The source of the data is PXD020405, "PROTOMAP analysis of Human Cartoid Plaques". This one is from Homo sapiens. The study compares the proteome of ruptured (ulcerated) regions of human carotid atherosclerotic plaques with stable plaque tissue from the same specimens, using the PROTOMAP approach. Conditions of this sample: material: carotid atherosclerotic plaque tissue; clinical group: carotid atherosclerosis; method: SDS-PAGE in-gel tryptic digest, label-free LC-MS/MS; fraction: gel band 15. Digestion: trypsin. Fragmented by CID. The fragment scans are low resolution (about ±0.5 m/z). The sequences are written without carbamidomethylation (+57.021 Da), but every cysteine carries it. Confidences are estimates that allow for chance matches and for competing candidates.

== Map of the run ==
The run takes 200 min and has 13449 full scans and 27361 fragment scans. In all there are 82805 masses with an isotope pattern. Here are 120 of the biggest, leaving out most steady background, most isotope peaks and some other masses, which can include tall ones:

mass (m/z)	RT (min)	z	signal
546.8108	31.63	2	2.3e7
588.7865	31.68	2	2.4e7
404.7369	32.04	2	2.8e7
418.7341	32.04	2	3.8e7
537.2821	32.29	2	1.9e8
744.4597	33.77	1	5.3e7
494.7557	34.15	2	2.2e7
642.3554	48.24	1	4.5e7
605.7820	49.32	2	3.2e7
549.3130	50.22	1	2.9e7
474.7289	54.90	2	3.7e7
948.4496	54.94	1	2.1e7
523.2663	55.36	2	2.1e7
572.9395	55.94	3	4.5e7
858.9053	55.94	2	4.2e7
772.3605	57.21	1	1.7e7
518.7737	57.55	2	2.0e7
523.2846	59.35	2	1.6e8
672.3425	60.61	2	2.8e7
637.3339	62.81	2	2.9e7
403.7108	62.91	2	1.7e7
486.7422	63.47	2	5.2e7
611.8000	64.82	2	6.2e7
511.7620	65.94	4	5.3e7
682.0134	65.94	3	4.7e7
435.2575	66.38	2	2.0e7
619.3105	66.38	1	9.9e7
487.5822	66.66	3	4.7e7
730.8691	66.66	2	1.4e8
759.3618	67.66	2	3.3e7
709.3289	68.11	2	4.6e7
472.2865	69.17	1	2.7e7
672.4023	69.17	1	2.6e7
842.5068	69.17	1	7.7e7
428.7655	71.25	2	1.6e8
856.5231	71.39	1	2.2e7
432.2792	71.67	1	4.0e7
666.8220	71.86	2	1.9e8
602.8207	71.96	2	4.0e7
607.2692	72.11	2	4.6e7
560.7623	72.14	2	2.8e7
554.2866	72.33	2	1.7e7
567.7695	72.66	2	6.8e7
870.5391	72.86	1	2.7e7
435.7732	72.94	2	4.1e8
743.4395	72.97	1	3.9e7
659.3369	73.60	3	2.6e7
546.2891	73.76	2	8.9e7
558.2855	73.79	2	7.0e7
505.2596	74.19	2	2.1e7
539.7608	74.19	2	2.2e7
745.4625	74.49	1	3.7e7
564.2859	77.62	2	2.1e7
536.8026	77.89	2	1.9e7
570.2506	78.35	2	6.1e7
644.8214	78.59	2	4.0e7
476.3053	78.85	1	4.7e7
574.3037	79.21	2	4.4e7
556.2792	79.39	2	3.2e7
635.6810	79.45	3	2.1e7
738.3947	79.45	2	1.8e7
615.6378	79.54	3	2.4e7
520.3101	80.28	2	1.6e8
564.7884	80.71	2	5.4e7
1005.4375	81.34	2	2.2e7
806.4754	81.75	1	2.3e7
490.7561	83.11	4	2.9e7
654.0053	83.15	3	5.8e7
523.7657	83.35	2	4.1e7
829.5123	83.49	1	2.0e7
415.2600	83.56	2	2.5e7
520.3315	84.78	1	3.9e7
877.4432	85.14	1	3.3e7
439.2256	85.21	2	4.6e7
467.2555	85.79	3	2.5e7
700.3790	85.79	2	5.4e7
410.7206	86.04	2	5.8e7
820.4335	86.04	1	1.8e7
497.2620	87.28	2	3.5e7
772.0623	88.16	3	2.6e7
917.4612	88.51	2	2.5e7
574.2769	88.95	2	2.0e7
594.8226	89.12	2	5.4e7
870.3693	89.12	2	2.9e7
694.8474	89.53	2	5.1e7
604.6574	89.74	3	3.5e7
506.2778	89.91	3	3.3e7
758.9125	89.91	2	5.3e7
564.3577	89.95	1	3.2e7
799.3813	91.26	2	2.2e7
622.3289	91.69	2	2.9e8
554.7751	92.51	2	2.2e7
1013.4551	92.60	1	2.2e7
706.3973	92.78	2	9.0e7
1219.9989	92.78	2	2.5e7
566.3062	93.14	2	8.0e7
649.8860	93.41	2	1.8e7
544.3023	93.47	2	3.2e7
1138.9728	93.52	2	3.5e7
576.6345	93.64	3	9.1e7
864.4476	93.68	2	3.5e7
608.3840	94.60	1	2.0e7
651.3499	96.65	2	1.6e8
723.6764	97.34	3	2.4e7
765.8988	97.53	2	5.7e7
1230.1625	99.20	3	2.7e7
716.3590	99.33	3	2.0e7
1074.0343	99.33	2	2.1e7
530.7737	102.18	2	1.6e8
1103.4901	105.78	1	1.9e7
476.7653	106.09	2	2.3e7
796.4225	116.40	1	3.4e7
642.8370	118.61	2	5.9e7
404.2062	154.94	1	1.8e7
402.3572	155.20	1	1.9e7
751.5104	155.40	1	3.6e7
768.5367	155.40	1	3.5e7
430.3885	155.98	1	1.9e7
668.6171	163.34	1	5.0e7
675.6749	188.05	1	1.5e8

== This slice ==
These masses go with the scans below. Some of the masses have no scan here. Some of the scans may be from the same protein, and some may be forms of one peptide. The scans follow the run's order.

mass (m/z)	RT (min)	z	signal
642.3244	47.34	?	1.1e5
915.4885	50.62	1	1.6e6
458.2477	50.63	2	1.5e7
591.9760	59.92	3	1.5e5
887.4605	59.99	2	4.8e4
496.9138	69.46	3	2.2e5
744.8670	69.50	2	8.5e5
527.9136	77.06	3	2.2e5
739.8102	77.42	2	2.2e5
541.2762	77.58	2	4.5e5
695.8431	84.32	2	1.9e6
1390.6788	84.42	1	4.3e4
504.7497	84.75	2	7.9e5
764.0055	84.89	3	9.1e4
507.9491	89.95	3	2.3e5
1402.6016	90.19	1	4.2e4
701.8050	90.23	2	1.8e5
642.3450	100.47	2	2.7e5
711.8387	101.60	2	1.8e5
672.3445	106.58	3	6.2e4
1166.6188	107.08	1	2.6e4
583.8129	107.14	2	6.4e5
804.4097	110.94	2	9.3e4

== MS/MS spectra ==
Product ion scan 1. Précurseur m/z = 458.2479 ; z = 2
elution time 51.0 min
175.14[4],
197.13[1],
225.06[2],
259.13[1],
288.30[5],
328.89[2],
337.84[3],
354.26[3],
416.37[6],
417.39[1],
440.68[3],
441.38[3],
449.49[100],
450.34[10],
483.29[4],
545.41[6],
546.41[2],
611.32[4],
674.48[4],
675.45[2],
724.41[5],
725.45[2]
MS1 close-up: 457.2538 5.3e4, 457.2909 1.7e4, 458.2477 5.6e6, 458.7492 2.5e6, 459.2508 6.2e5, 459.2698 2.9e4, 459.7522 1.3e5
Plausible peptides:
1. QLEEQLR (0.90)
From: Isoform 3 of Tropomyosin alpha-1 chain (TPM1, P09493-3) (or a close relative)
Peaks accounted for: y1 = 175.14; y2 = 288.30; y5-H2O^2+ = 328.89; y5^2+ = 337.84; b3-NH3 = 354.26; y3 = 416.37; y3 isotope = 417.39; precursor-H2O^2+ = 449.49; b4-NH3 = 483.29; y4 = 545.41; y4 isotope = 546.41; b5-NH3 = 611.32; y5 = 674.48; y5 isotope = 675.45; b6-NH3 = 724.41; b6-NH3 isotope = 725.45

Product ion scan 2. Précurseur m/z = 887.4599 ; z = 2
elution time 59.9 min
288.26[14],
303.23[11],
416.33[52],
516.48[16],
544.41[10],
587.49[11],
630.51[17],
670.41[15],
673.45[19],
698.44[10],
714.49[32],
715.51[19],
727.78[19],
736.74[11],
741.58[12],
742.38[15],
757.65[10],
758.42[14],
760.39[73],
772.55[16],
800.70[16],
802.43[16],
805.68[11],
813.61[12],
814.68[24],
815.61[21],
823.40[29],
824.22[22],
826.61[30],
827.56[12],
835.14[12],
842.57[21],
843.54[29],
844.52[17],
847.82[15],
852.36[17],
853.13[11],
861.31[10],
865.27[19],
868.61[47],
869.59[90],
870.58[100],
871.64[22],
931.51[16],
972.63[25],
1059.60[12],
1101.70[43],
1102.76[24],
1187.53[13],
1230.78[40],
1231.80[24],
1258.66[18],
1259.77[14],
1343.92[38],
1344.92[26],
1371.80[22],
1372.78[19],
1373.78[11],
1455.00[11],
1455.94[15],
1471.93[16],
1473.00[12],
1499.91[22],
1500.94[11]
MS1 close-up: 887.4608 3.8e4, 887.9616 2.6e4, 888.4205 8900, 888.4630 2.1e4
Plausible peptides:
1. CK[Methyl]QLEEEQQALQKK (0.90)
From: Isoform 2 of Tropomyosin beta chain (TPM2, P07951-2) (or a close relative)
Peaks accounted for: b2 = 303.23; y4 = 516.48; b4 = 544.41; y5 = 587.49; b5 = 673.45; y12^2+ = 736.74; b6 = 802.43; b13^2+ = 814.68; y7-NH3 = 826.61; y7-NH3 isotope = 827.56; y7 = 843.54; y7 isotope = 844.52; b7 = 931.51; y8 = 972.63; b8 = 1059.60; y9 = 1101.70; y9 isotope = 1102.76; b9 = 1187.53; y10 = 1230.78; y10 isotope = 1231.80; b10 = 1258.66; b10 isotope = 1259.77; y11 = 1343.92; y11 isotope = 1344.92; b11 = 1371.80; b11 isotope = 1372.78; y12 = 1471.93; y12 isotope = 1473.00; b12 = 1499.91; b12 isotope = 1500.94

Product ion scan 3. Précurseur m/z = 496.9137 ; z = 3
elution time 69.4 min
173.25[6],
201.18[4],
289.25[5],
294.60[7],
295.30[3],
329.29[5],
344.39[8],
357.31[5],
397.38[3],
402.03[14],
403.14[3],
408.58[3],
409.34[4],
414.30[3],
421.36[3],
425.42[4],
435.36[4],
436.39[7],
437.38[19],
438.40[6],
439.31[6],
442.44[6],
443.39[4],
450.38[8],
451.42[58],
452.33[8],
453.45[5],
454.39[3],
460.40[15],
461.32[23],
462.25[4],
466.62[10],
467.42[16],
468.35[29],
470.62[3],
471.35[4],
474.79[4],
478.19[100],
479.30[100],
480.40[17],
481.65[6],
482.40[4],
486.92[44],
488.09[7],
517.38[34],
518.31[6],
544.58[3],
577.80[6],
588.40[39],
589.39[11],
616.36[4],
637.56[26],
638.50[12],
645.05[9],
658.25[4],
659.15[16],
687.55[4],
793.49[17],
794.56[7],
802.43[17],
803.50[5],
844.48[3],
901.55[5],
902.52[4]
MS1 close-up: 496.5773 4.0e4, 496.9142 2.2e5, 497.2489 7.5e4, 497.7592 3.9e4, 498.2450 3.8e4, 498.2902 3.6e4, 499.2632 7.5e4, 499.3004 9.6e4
Plausible peptides:
1. KATDAEADVAS[Formyl]LNR (0.90)
From: Isoform 2 of Tropomyosin beta chain (TPM2, P07951-2) (or a close relative)
Peaks accounted for: y2 = 289.25; y7^2+ or b8^2+ = 402.03; y8^2+ = 437.38; b9^2+ = 451.42; b10-H2O^2+ or b10-NH3^2+ = 478.19; b10^2+ = 486.92; y4 = 517.38; y4 isotope = 518.31; y5 = 588.40; y5 isotope = 589.39; b6 = 616.36; y7 or b8 = 802.43; b9 = 901.55; b9 isotope = 902.52

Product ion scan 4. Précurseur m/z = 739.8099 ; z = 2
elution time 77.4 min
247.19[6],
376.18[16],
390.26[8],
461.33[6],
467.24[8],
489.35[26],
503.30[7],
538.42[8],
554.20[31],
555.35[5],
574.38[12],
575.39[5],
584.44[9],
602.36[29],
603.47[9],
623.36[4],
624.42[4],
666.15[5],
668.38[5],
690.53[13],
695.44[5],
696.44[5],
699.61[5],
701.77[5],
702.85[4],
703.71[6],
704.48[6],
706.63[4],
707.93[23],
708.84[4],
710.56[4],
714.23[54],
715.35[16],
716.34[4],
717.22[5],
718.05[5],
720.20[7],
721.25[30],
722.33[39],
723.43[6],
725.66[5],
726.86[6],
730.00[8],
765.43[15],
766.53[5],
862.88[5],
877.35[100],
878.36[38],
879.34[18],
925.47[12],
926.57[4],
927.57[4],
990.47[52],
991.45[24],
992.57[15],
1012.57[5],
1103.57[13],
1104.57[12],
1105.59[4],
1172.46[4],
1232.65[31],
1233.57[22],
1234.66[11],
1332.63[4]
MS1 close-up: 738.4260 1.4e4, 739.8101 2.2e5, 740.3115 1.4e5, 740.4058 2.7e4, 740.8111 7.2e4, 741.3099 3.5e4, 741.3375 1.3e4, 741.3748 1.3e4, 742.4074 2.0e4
Plausible peptides:
1. VM[Oxidation]ELLYCSCCK (0.99)
From: Interleukin-34 (IL34, Q6ZMJ4)
Peaks accounted for: b2 = 247.19; b3 = 376.18; a4 = 461.33; y3 = 467.24; b4 = 489.35; y4 = 554.20; y4 isotope = 555.35; a5 = 574.38; b5-H2O = 584.44; b5 = 602.36; b5 isotope = 603.47; y10^2+ = 690.53; y5 = 714.23; y5 isotope = 715.35; b6 = 765.43; b6 isotope = 766.53; y6 = 877.35; y6 isotope = 878.36; b7 = 925.47; b7 isotope = 926.57; y7 = 990.47; y7 isotope = 991.45; b8 = 1012.57; y8 = 1103.57; b9 = 1172.46; y9 = 1232.65; y9 isotope = 1233.57; b10 = 1332.63

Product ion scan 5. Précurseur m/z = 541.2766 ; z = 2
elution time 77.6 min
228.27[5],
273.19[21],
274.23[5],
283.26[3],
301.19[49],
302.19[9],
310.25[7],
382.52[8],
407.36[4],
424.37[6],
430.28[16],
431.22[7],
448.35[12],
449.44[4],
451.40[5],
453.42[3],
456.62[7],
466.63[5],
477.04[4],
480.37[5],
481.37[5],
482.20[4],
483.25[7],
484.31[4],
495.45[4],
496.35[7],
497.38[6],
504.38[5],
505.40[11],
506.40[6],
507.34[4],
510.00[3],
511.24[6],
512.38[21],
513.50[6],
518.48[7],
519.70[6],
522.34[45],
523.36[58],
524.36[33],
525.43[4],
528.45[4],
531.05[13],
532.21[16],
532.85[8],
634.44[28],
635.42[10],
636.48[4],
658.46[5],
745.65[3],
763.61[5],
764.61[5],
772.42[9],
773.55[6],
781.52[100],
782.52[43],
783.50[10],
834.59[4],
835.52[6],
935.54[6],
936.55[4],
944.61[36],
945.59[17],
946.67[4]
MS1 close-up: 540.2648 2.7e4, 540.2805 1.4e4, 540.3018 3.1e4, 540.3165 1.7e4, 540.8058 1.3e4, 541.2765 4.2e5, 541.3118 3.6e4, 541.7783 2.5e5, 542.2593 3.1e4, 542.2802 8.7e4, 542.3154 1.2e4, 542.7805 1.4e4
Plausible peptides:
1. HYFPINYK (0.99)
From: Interleukin-34 (IL34, Q6ZMJ4)
Peaks accounted for: a2 = 273.19; b2-H2O = 283.26; b2 = 301.19; y2 = 310.25; y3-NH3 = 407.36; y3 = 424.37; b3-H2O = 430.28; b3 = 448.35; b3 isotope = 449.44; precursor-H2O^2+ = 532.21; y5 = 634.44; y5 isotope = 635.42; b5 = 658.46; b6 = 772.42; b6 isotope = 773.55; y6 = 781.52; y6 isotope = 782.52; b7 = 935.54; b7 isotope = 936.55; y7 = 944.61; y7 isotope = 945.59

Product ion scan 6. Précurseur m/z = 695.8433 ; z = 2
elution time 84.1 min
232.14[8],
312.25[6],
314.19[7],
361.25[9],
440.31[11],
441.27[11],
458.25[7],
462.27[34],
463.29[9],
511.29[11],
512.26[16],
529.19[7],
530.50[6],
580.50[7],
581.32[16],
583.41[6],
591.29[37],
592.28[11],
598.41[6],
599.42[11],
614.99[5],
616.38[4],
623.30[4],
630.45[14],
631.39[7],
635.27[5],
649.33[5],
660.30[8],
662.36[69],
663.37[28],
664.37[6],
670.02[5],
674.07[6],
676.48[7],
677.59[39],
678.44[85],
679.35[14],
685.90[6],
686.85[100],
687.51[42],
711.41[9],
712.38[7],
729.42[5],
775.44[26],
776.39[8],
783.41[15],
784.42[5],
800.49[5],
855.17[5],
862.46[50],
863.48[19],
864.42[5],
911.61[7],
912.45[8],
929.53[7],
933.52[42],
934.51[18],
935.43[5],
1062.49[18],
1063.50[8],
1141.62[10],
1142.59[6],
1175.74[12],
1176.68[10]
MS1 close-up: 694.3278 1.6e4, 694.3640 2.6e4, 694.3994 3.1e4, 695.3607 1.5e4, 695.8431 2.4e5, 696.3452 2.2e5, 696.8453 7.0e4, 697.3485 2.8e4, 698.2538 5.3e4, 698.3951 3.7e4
Plausible peptides:
1. QSLEASLAETEGR (0.99)
From: Keratin, type I cytoskeletal 10 (KRT10, P13645) (or a close relative), a common contaminant
Peaks accounted for: y2 = 232.14; b3-NH3 = 312.25; y3 = 361.25; b4-H2O = 440.31; b4-NH3 = 441.27; b4 = 458.25; y4 = 462.27; y4 isotope = 463.29; b5-H2O = 511.29; b5-NH3 = 512.26; b5 = 529.19; y5 = 591.29; y5 isotope = 592.28; b6-H2O = 598.41; b6 = 616.38; y6 = 662.36; y6 isotope = 663.37; precursor-H2O^2+ = 686.85; b7-H2O = 711.41; b7 = 729.42; y7 = 775.44; y7 isotope = 776.39; b8-NH3 = 783.41; b8-NH3 isotope = 784.42; b8 = 800.49; y8 = 862.46; y8 isotope = 863.48; b9-H2O = 911.61; b9-NH3 = 912.45; b9 = 929.53; y9 = 933.52; y9 isotope = 934.51; y10 = 1062.49; y10 isotope = 1063.50; b11-H2O = 1141.62; y11 = 1175.74; y11 isotope = 1176.68

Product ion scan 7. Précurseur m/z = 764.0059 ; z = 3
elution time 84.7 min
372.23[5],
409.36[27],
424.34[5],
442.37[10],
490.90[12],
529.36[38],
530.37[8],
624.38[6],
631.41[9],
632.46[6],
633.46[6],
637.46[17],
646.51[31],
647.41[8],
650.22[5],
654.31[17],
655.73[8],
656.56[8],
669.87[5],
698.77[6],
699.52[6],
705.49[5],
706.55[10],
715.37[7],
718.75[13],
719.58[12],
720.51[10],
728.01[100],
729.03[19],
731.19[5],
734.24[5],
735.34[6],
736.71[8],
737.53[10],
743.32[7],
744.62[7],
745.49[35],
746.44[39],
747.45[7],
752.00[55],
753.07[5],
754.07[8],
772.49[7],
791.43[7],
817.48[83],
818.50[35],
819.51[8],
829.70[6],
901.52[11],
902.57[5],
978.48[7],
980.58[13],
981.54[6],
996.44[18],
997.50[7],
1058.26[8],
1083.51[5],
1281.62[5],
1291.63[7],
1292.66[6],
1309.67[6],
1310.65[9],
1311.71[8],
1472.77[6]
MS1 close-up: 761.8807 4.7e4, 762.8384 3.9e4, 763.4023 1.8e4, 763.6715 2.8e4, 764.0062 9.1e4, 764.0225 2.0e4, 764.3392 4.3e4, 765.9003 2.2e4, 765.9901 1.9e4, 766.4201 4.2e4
Plausible peptides: unidentified

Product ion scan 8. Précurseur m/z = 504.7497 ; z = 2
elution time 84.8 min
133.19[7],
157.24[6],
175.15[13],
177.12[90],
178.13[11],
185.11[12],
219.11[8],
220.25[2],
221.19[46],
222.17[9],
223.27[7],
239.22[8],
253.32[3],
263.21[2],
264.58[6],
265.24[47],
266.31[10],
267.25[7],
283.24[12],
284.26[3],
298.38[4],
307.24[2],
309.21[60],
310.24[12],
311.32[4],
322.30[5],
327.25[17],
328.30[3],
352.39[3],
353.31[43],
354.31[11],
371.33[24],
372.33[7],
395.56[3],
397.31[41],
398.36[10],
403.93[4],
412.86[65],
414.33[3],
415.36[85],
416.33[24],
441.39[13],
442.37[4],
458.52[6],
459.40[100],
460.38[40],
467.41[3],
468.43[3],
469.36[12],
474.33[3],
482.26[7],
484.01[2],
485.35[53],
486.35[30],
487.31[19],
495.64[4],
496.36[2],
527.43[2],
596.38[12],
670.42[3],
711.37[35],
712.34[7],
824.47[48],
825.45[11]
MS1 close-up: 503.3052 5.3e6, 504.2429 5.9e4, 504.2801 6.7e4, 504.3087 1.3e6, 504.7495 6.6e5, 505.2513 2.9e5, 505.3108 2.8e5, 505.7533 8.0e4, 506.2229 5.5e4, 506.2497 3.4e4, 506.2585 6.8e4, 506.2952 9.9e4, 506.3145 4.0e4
Plausible peptides:
1. ALLDNCFR (0.99)
From: Interleukin-34 (IL34, Q6ZMJ4)
Peaks accounted for: y1 = 175.15; b2 = 185.11; b3 = 298.38; y2 = 322.30; y6^2+ = 412.86; y7^2+ = 469.36; y3 = 482.26; b5 = 527.43; y4 = 596.38; b6-NH3 = 670.42; y5 = 711.37; y5 isotope = 712.34; y6 = 824.47; y6 isotope = 825.45

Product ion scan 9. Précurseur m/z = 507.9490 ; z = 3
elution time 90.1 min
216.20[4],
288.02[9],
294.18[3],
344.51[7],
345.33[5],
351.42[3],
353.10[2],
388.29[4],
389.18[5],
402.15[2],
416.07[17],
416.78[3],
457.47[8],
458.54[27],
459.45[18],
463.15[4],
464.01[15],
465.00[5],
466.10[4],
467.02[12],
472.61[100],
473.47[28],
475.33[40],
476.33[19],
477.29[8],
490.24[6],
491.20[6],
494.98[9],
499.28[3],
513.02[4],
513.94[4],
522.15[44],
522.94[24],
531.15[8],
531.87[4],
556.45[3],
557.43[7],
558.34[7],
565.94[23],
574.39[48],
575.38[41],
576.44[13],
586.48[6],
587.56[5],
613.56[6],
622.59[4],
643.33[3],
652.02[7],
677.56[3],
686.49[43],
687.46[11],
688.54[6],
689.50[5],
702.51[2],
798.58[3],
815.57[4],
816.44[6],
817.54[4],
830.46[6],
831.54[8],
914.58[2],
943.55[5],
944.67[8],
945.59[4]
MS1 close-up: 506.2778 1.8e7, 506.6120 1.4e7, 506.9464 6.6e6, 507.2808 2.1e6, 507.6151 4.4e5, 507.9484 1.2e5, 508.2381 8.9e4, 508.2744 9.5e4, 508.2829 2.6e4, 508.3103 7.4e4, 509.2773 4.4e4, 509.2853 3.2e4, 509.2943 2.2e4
Plausible peptides:
1. LEMAMKELSTLKK (0.95)
From: Coiled-coil domain-containing protein 102B (CCDC102B, Q68D86)
Peaks accounted for: y3 = 388.29; y10-H2O^2+ = 565.94

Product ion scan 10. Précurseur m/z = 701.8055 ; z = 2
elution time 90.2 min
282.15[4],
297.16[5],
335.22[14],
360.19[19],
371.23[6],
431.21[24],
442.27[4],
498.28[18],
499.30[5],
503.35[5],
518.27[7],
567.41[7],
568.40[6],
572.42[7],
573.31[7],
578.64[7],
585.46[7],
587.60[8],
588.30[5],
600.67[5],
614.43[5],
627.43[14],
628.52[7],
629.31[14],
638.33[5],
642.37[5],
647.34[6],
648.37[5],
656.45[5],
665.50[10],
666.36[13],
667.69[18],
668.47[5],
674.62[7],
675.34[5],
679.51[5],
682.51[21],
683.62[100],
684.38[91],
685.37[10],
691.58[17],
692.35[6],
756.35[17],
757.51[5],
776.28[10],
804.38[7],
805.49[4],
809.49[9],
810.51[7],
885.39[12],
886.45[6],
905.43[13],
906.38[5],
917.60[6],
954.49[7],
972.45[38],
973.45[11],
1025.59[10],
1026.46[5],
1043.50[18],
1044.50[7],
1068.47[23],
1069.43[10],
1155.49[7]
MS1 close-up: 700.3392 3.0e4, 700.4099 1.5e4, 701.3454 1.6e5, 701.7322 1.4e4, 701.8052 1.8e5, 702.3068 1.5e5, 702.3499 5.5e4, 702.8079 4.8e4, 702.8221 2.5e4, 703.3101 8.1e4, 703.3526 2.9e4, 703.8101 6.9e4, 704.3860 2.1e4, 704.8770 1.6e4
Plausible peptides:
1. [Formyl]-SLMASEEEYSTK (0.85)
2. another sequence or form (0.15)
From: Isoform 2 of Tropomyosin beta chain (TPM2, P07951-2) (or a close relative)
Peaks accounted for: y3 = 335.22; b3 = 360.19; b4 = 431.21; y4 = 498.28; y4 isotope = 499.30; b5 = 518.27; y5 = 627.43; y5 isotope = 628.52; b6-H2O = 629.31; b6 = 647.34; y6 = 756.35; y6 isotope = 757.51; b7 = 776.28; y7 = 885.39; y7 isotope = 886.45; b8 = 905.43; b8 isotope = 906.38; y8-H2O = 954.49; y8 = 972.45; y8 isotope = 973.45; y9 = 1043.50; y9 isotope = 1044.50; b9 = 1068.47; b9 isotope = 1069.43; b10 = 1155.49

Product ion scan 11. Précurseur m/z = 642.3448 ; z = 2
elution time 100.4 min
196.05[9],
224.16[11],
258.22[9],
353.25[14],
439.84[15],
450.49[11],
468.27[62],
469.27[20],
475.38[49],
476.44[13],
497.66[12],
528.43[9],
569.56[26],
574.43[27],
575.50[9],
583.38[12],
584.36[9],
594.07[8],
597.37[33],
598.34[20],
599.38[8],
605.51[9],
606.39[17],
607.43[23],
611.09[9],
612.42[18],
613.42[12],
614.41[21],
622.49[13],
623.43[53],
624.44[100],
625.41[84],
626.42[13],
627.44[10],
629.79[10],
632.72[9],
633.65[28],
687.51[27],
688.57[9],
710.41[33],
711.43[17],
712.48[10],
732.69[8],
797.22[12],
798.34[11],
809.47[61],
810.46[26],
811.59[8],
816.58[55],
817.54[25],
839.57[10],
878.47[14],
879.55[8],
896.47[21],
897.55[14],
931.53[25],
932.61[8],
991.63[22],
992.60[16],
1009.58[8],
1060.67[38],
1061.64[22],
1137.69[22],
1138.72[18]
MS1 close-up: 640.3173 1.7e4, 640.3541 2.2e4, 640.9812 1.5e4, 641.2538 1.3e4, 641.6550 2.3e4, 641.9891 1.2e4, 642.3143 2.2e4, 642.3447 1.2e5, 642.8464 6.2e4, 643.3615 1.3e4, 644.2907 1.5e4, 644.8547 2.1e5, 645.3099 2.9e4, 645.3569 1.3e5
Plausible peptides:
1. [Gln->pyro-Glu]-QENIELGEKLK (0.98)
From: Gamma-taxilin (TXLNG, Q9NUQ3)
Peaks accounted for: b2-NH3 = 224.16; b4 = 468.27; b4 isotope = 469.27; y5 = 574.43; y5 isotope = 575.50; b5 = 597.37; precursor-H2O^2+ = 633.65; y6 = 687.51; y6 isotope = 688.57; b6 = 710.41; b6 isotope = 711.43; y7 = 816.58; y7 isotope = 817.54; b8-H2O = 878.47; b8 = 896.47; b8 isotope = 897.55; b10 = 1137.69; b10 isotope = 1138.72

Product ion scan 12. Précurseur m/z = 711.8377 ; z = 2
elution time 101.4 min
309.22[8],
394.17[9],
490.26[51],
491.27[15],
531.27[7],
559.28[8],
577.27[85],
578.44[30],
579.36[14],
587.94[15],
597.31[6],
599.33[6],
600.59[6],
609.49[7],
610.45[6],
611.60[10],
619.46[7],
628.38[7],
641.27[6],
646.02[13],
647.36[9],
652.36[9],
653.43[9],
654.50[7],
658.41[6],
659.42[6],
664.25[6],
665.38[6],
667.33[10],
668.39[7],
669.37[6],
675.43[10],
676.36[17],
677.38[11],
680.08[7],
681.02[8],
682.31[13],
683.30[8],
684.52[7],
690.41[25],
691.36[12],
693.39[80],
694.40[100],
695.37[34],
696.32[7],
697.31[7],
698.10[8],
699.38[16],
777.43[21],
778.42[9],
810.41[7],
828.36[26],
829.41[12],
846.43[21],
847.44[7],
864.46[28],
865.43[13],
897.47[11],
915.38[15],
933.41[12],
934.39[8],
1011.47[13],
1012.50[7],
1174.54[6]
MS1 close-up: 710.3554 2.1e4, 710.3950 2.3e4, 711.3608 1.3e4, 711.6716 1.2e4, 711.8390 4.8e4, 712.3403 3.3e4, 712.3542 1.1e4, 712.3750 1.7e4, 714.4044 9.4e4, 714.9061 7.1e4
Plausible peptides:
1. FTYFSSLSPM[Oxidation]AR (0.99)
From: Uncharacterized protein C1orf198 (C1orf198, Q9H425)
Peaks accounted for: b3-H2O = 394.17; y4 = 490.26; y4 isotope = 491.27; a4 = 531.27; b4 = 559.28; y5 = 577.27; y5 isotope = 578.44; y10^2+ = 587.94; b5-H2O = 628.38; y6 = 690.41; y6 isotope = 691.36; y7 = 777.43; y7 isotope = 778.42; b7-H2O = 828.36; b7-H2O isotope = 829.41; b7 = 846.43; y8 = 864.46; y8 isotope = 865.43; b8-H2O = 915.38; b8 = 933.41; b8 isotope = 934.39; y9 = 1011.47; y10 = 1174.54

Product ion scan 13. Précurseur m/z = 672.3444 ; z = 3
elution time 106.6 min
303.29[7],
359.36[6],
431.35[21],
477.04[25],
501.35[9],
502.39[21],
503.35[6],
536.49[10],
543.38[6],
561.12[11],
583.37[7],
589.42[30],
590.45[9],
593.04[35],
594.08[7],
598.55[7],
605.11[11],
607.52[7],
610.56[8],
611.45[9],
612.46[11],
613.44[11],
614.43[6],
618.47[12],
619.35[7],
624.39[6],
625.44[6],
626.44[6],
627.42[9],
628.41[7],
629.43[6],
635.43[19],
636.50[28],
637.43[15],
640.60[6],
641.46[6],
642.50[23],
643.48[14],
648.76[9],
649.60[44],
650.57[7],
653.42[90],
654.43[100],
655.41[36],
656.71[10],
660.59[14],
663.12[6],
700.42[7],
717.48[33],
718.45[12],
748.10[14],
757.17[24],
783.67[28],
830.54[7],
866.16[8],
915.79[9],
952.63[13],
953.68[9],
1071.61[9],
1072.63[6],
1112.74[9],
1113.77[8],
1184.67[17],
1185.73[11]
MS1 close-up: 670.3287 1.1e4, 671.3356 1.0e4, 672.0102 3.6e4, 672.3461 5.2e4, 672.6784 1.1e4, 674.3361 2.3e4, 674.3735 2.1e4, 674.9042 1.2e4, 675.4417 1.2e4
Plausible peptides: unidentified

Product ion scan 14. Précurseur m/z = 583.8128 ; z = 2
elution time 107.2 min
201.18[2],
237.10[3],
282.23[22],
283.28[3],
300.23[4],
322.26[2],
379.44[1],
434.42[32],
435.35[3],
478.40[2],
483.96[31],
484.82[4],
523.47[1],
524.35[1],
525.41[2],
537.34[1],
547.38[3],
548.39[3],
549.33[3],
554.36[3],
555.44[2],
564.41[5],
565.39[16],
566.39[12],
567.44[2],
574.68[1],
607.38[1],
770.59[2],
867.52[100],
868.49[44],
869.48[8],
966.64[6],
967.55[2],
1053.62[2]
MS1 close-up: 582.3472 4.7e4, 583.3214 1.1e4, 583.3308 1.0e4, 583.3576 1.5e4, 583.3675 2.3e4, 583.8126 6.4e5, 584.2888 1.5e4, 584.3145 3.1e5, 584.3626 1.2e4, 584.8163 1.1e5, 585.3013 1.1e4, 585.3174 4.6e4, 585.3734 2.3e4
Plausible peptides:
1. ISVPYEGVFR (0.99)
From: Interleukin-34 (IL34, Q6ZMJ4)
Peaks accounted for: b2 = 201.18; b3-H2O = 282.23; b3 = 300.23; y2 = 322.26; y7^2+ = 434.42; y4 = 478.40; y8^2+ = 483.96; y7 = 867.52; y7 isotope = 868.49; y8 = 966.64; y8 isotope = 967.55

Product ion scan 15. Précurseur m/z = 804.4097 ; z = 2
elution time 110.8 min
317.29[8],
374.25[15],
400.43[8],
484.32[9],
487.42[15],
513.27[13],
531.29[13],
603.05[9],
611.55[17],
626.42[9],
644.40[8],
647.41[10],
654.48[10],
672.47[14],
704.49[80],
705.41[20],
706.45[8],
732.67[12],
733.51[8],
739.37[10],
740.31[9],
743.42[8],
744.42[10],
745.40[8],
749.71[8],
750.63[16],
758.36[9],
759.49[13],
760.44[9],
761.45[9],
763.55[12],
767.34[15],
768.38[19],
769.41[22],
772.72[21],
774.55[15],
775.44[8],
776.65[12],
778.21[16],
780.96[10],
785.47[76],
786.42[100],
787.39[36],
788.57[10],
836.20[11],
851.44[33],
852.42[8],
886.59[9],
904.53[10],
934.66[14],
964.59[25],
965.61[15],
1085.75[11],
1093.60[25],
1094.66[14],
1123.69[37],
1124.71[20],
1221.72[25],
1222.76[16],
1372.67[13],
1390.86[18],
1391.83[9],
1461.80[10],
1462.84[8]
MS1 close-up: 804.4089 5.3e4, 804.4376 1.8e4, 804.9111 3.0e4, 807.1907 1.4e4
Plausible peptides:
1. SISVQELM[Oxidation]GCLGVAK (0.99)
From: SPARC-related modular calcium-binding protein 2 (SMOC2, Q9H3U7)
Peaks accounted for: y3 = 317.29; y4 = 374.25; y5 = 487.42; y11^2+ = 611.55; b6-H2O = 626.42; b6 = 644.40; y6 = 647.41; y7 = 704.49; y7 isotope = 705.41; y8 = 851.44; y8 isotope = 852.42; b8-H2O = 886.59; b8 = 904.53; y9 = 964.59; y9 isotope = 965.61; y10 = 1093.60; y10 isotope = 1094.66; y11 = 1221.72; y11 isotope = 1222.76; b13-H2O = 1372.67; b14 = 1461.80; b14 isotope = 1462.84

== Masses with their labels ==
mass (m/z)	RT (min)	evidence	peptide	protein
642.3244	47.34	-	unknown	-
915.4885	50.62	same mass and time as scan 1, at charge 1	QLEEQLR	TPM1 (or a close relative)
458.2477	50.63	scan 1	QLEEQLR	TPM1 (or a close relative)
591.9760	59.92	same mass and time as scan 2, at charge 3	CK[Methyl]QLEEEQQALQKK	TPM2 (or a close relative)
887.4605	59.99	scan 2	CK[Methyl]QLEEEQQALQKK	TPM2 (or a close relative)
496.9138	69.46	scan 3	KATDAEADVAS[Formyl]LNR	TPM2 (or a close relative)
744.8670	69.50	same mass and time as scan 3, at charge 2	KATDAEADVAS[Formyl]LNR	TPM2 (or a close relative)
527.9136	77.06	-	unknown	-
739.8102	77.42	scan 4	VM[Oxidation]ELLYCSCCK	IL34
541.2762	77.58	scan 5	HYFPINYK	IL34
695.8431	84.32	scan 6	QSLEASLAETEGR	KRT10 (or a close relative), a contaminant
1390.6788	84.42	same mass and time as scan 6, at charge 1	QSLEASLAETEGR	KRT10 (or a close relative), a contaminant
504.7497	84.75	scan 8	ALLDNCFR	IL34
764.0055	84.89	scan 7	unknown	-
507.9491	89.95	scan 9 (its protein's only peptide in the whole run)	LEMAMKELSTLKK	CCDC102B (rests on one peptide)
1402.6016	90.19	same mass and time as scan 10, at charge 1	[Formyl]-SLMASEEEYSTK	TPM2 (or a close relative)
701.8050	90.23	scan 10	[Formyl]-SLMASEEEYSTK	TPM2 (or a close relative)
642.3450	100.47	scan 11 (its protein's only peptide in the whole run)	[Gln->pyro-Glu]-QENIELGEKLK	TXLNG (rests on one peptide)
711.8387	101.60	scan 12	FTYFSSLSPM[Oxidation]AR	C1orf198
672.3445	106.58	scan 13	unknown	-
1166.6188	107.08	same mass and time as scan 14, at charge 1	ISVPYEGVFR	IL34
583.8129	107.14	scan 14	ISVPYEGVFR	IL34
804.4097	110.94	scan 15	SISVQELM[Oxidation]GCLGVAK	SMOC2

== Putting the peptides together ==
- Scans 2, 3 and 10: 3 peptides of Isoform 2 of Tropomyosin beta chain (TPM2, P07951-2). These scans cover residues 36-49, 77-90 and 206-217 of its 284 residues. Each could also come from a close relative.
- Scans 4, 5, 8 and 14: 4 peptides of Interleukin-34 (IL34, Q6ZMJ4). These scans cover residues 56-73 and 163-181 of its 242 residues.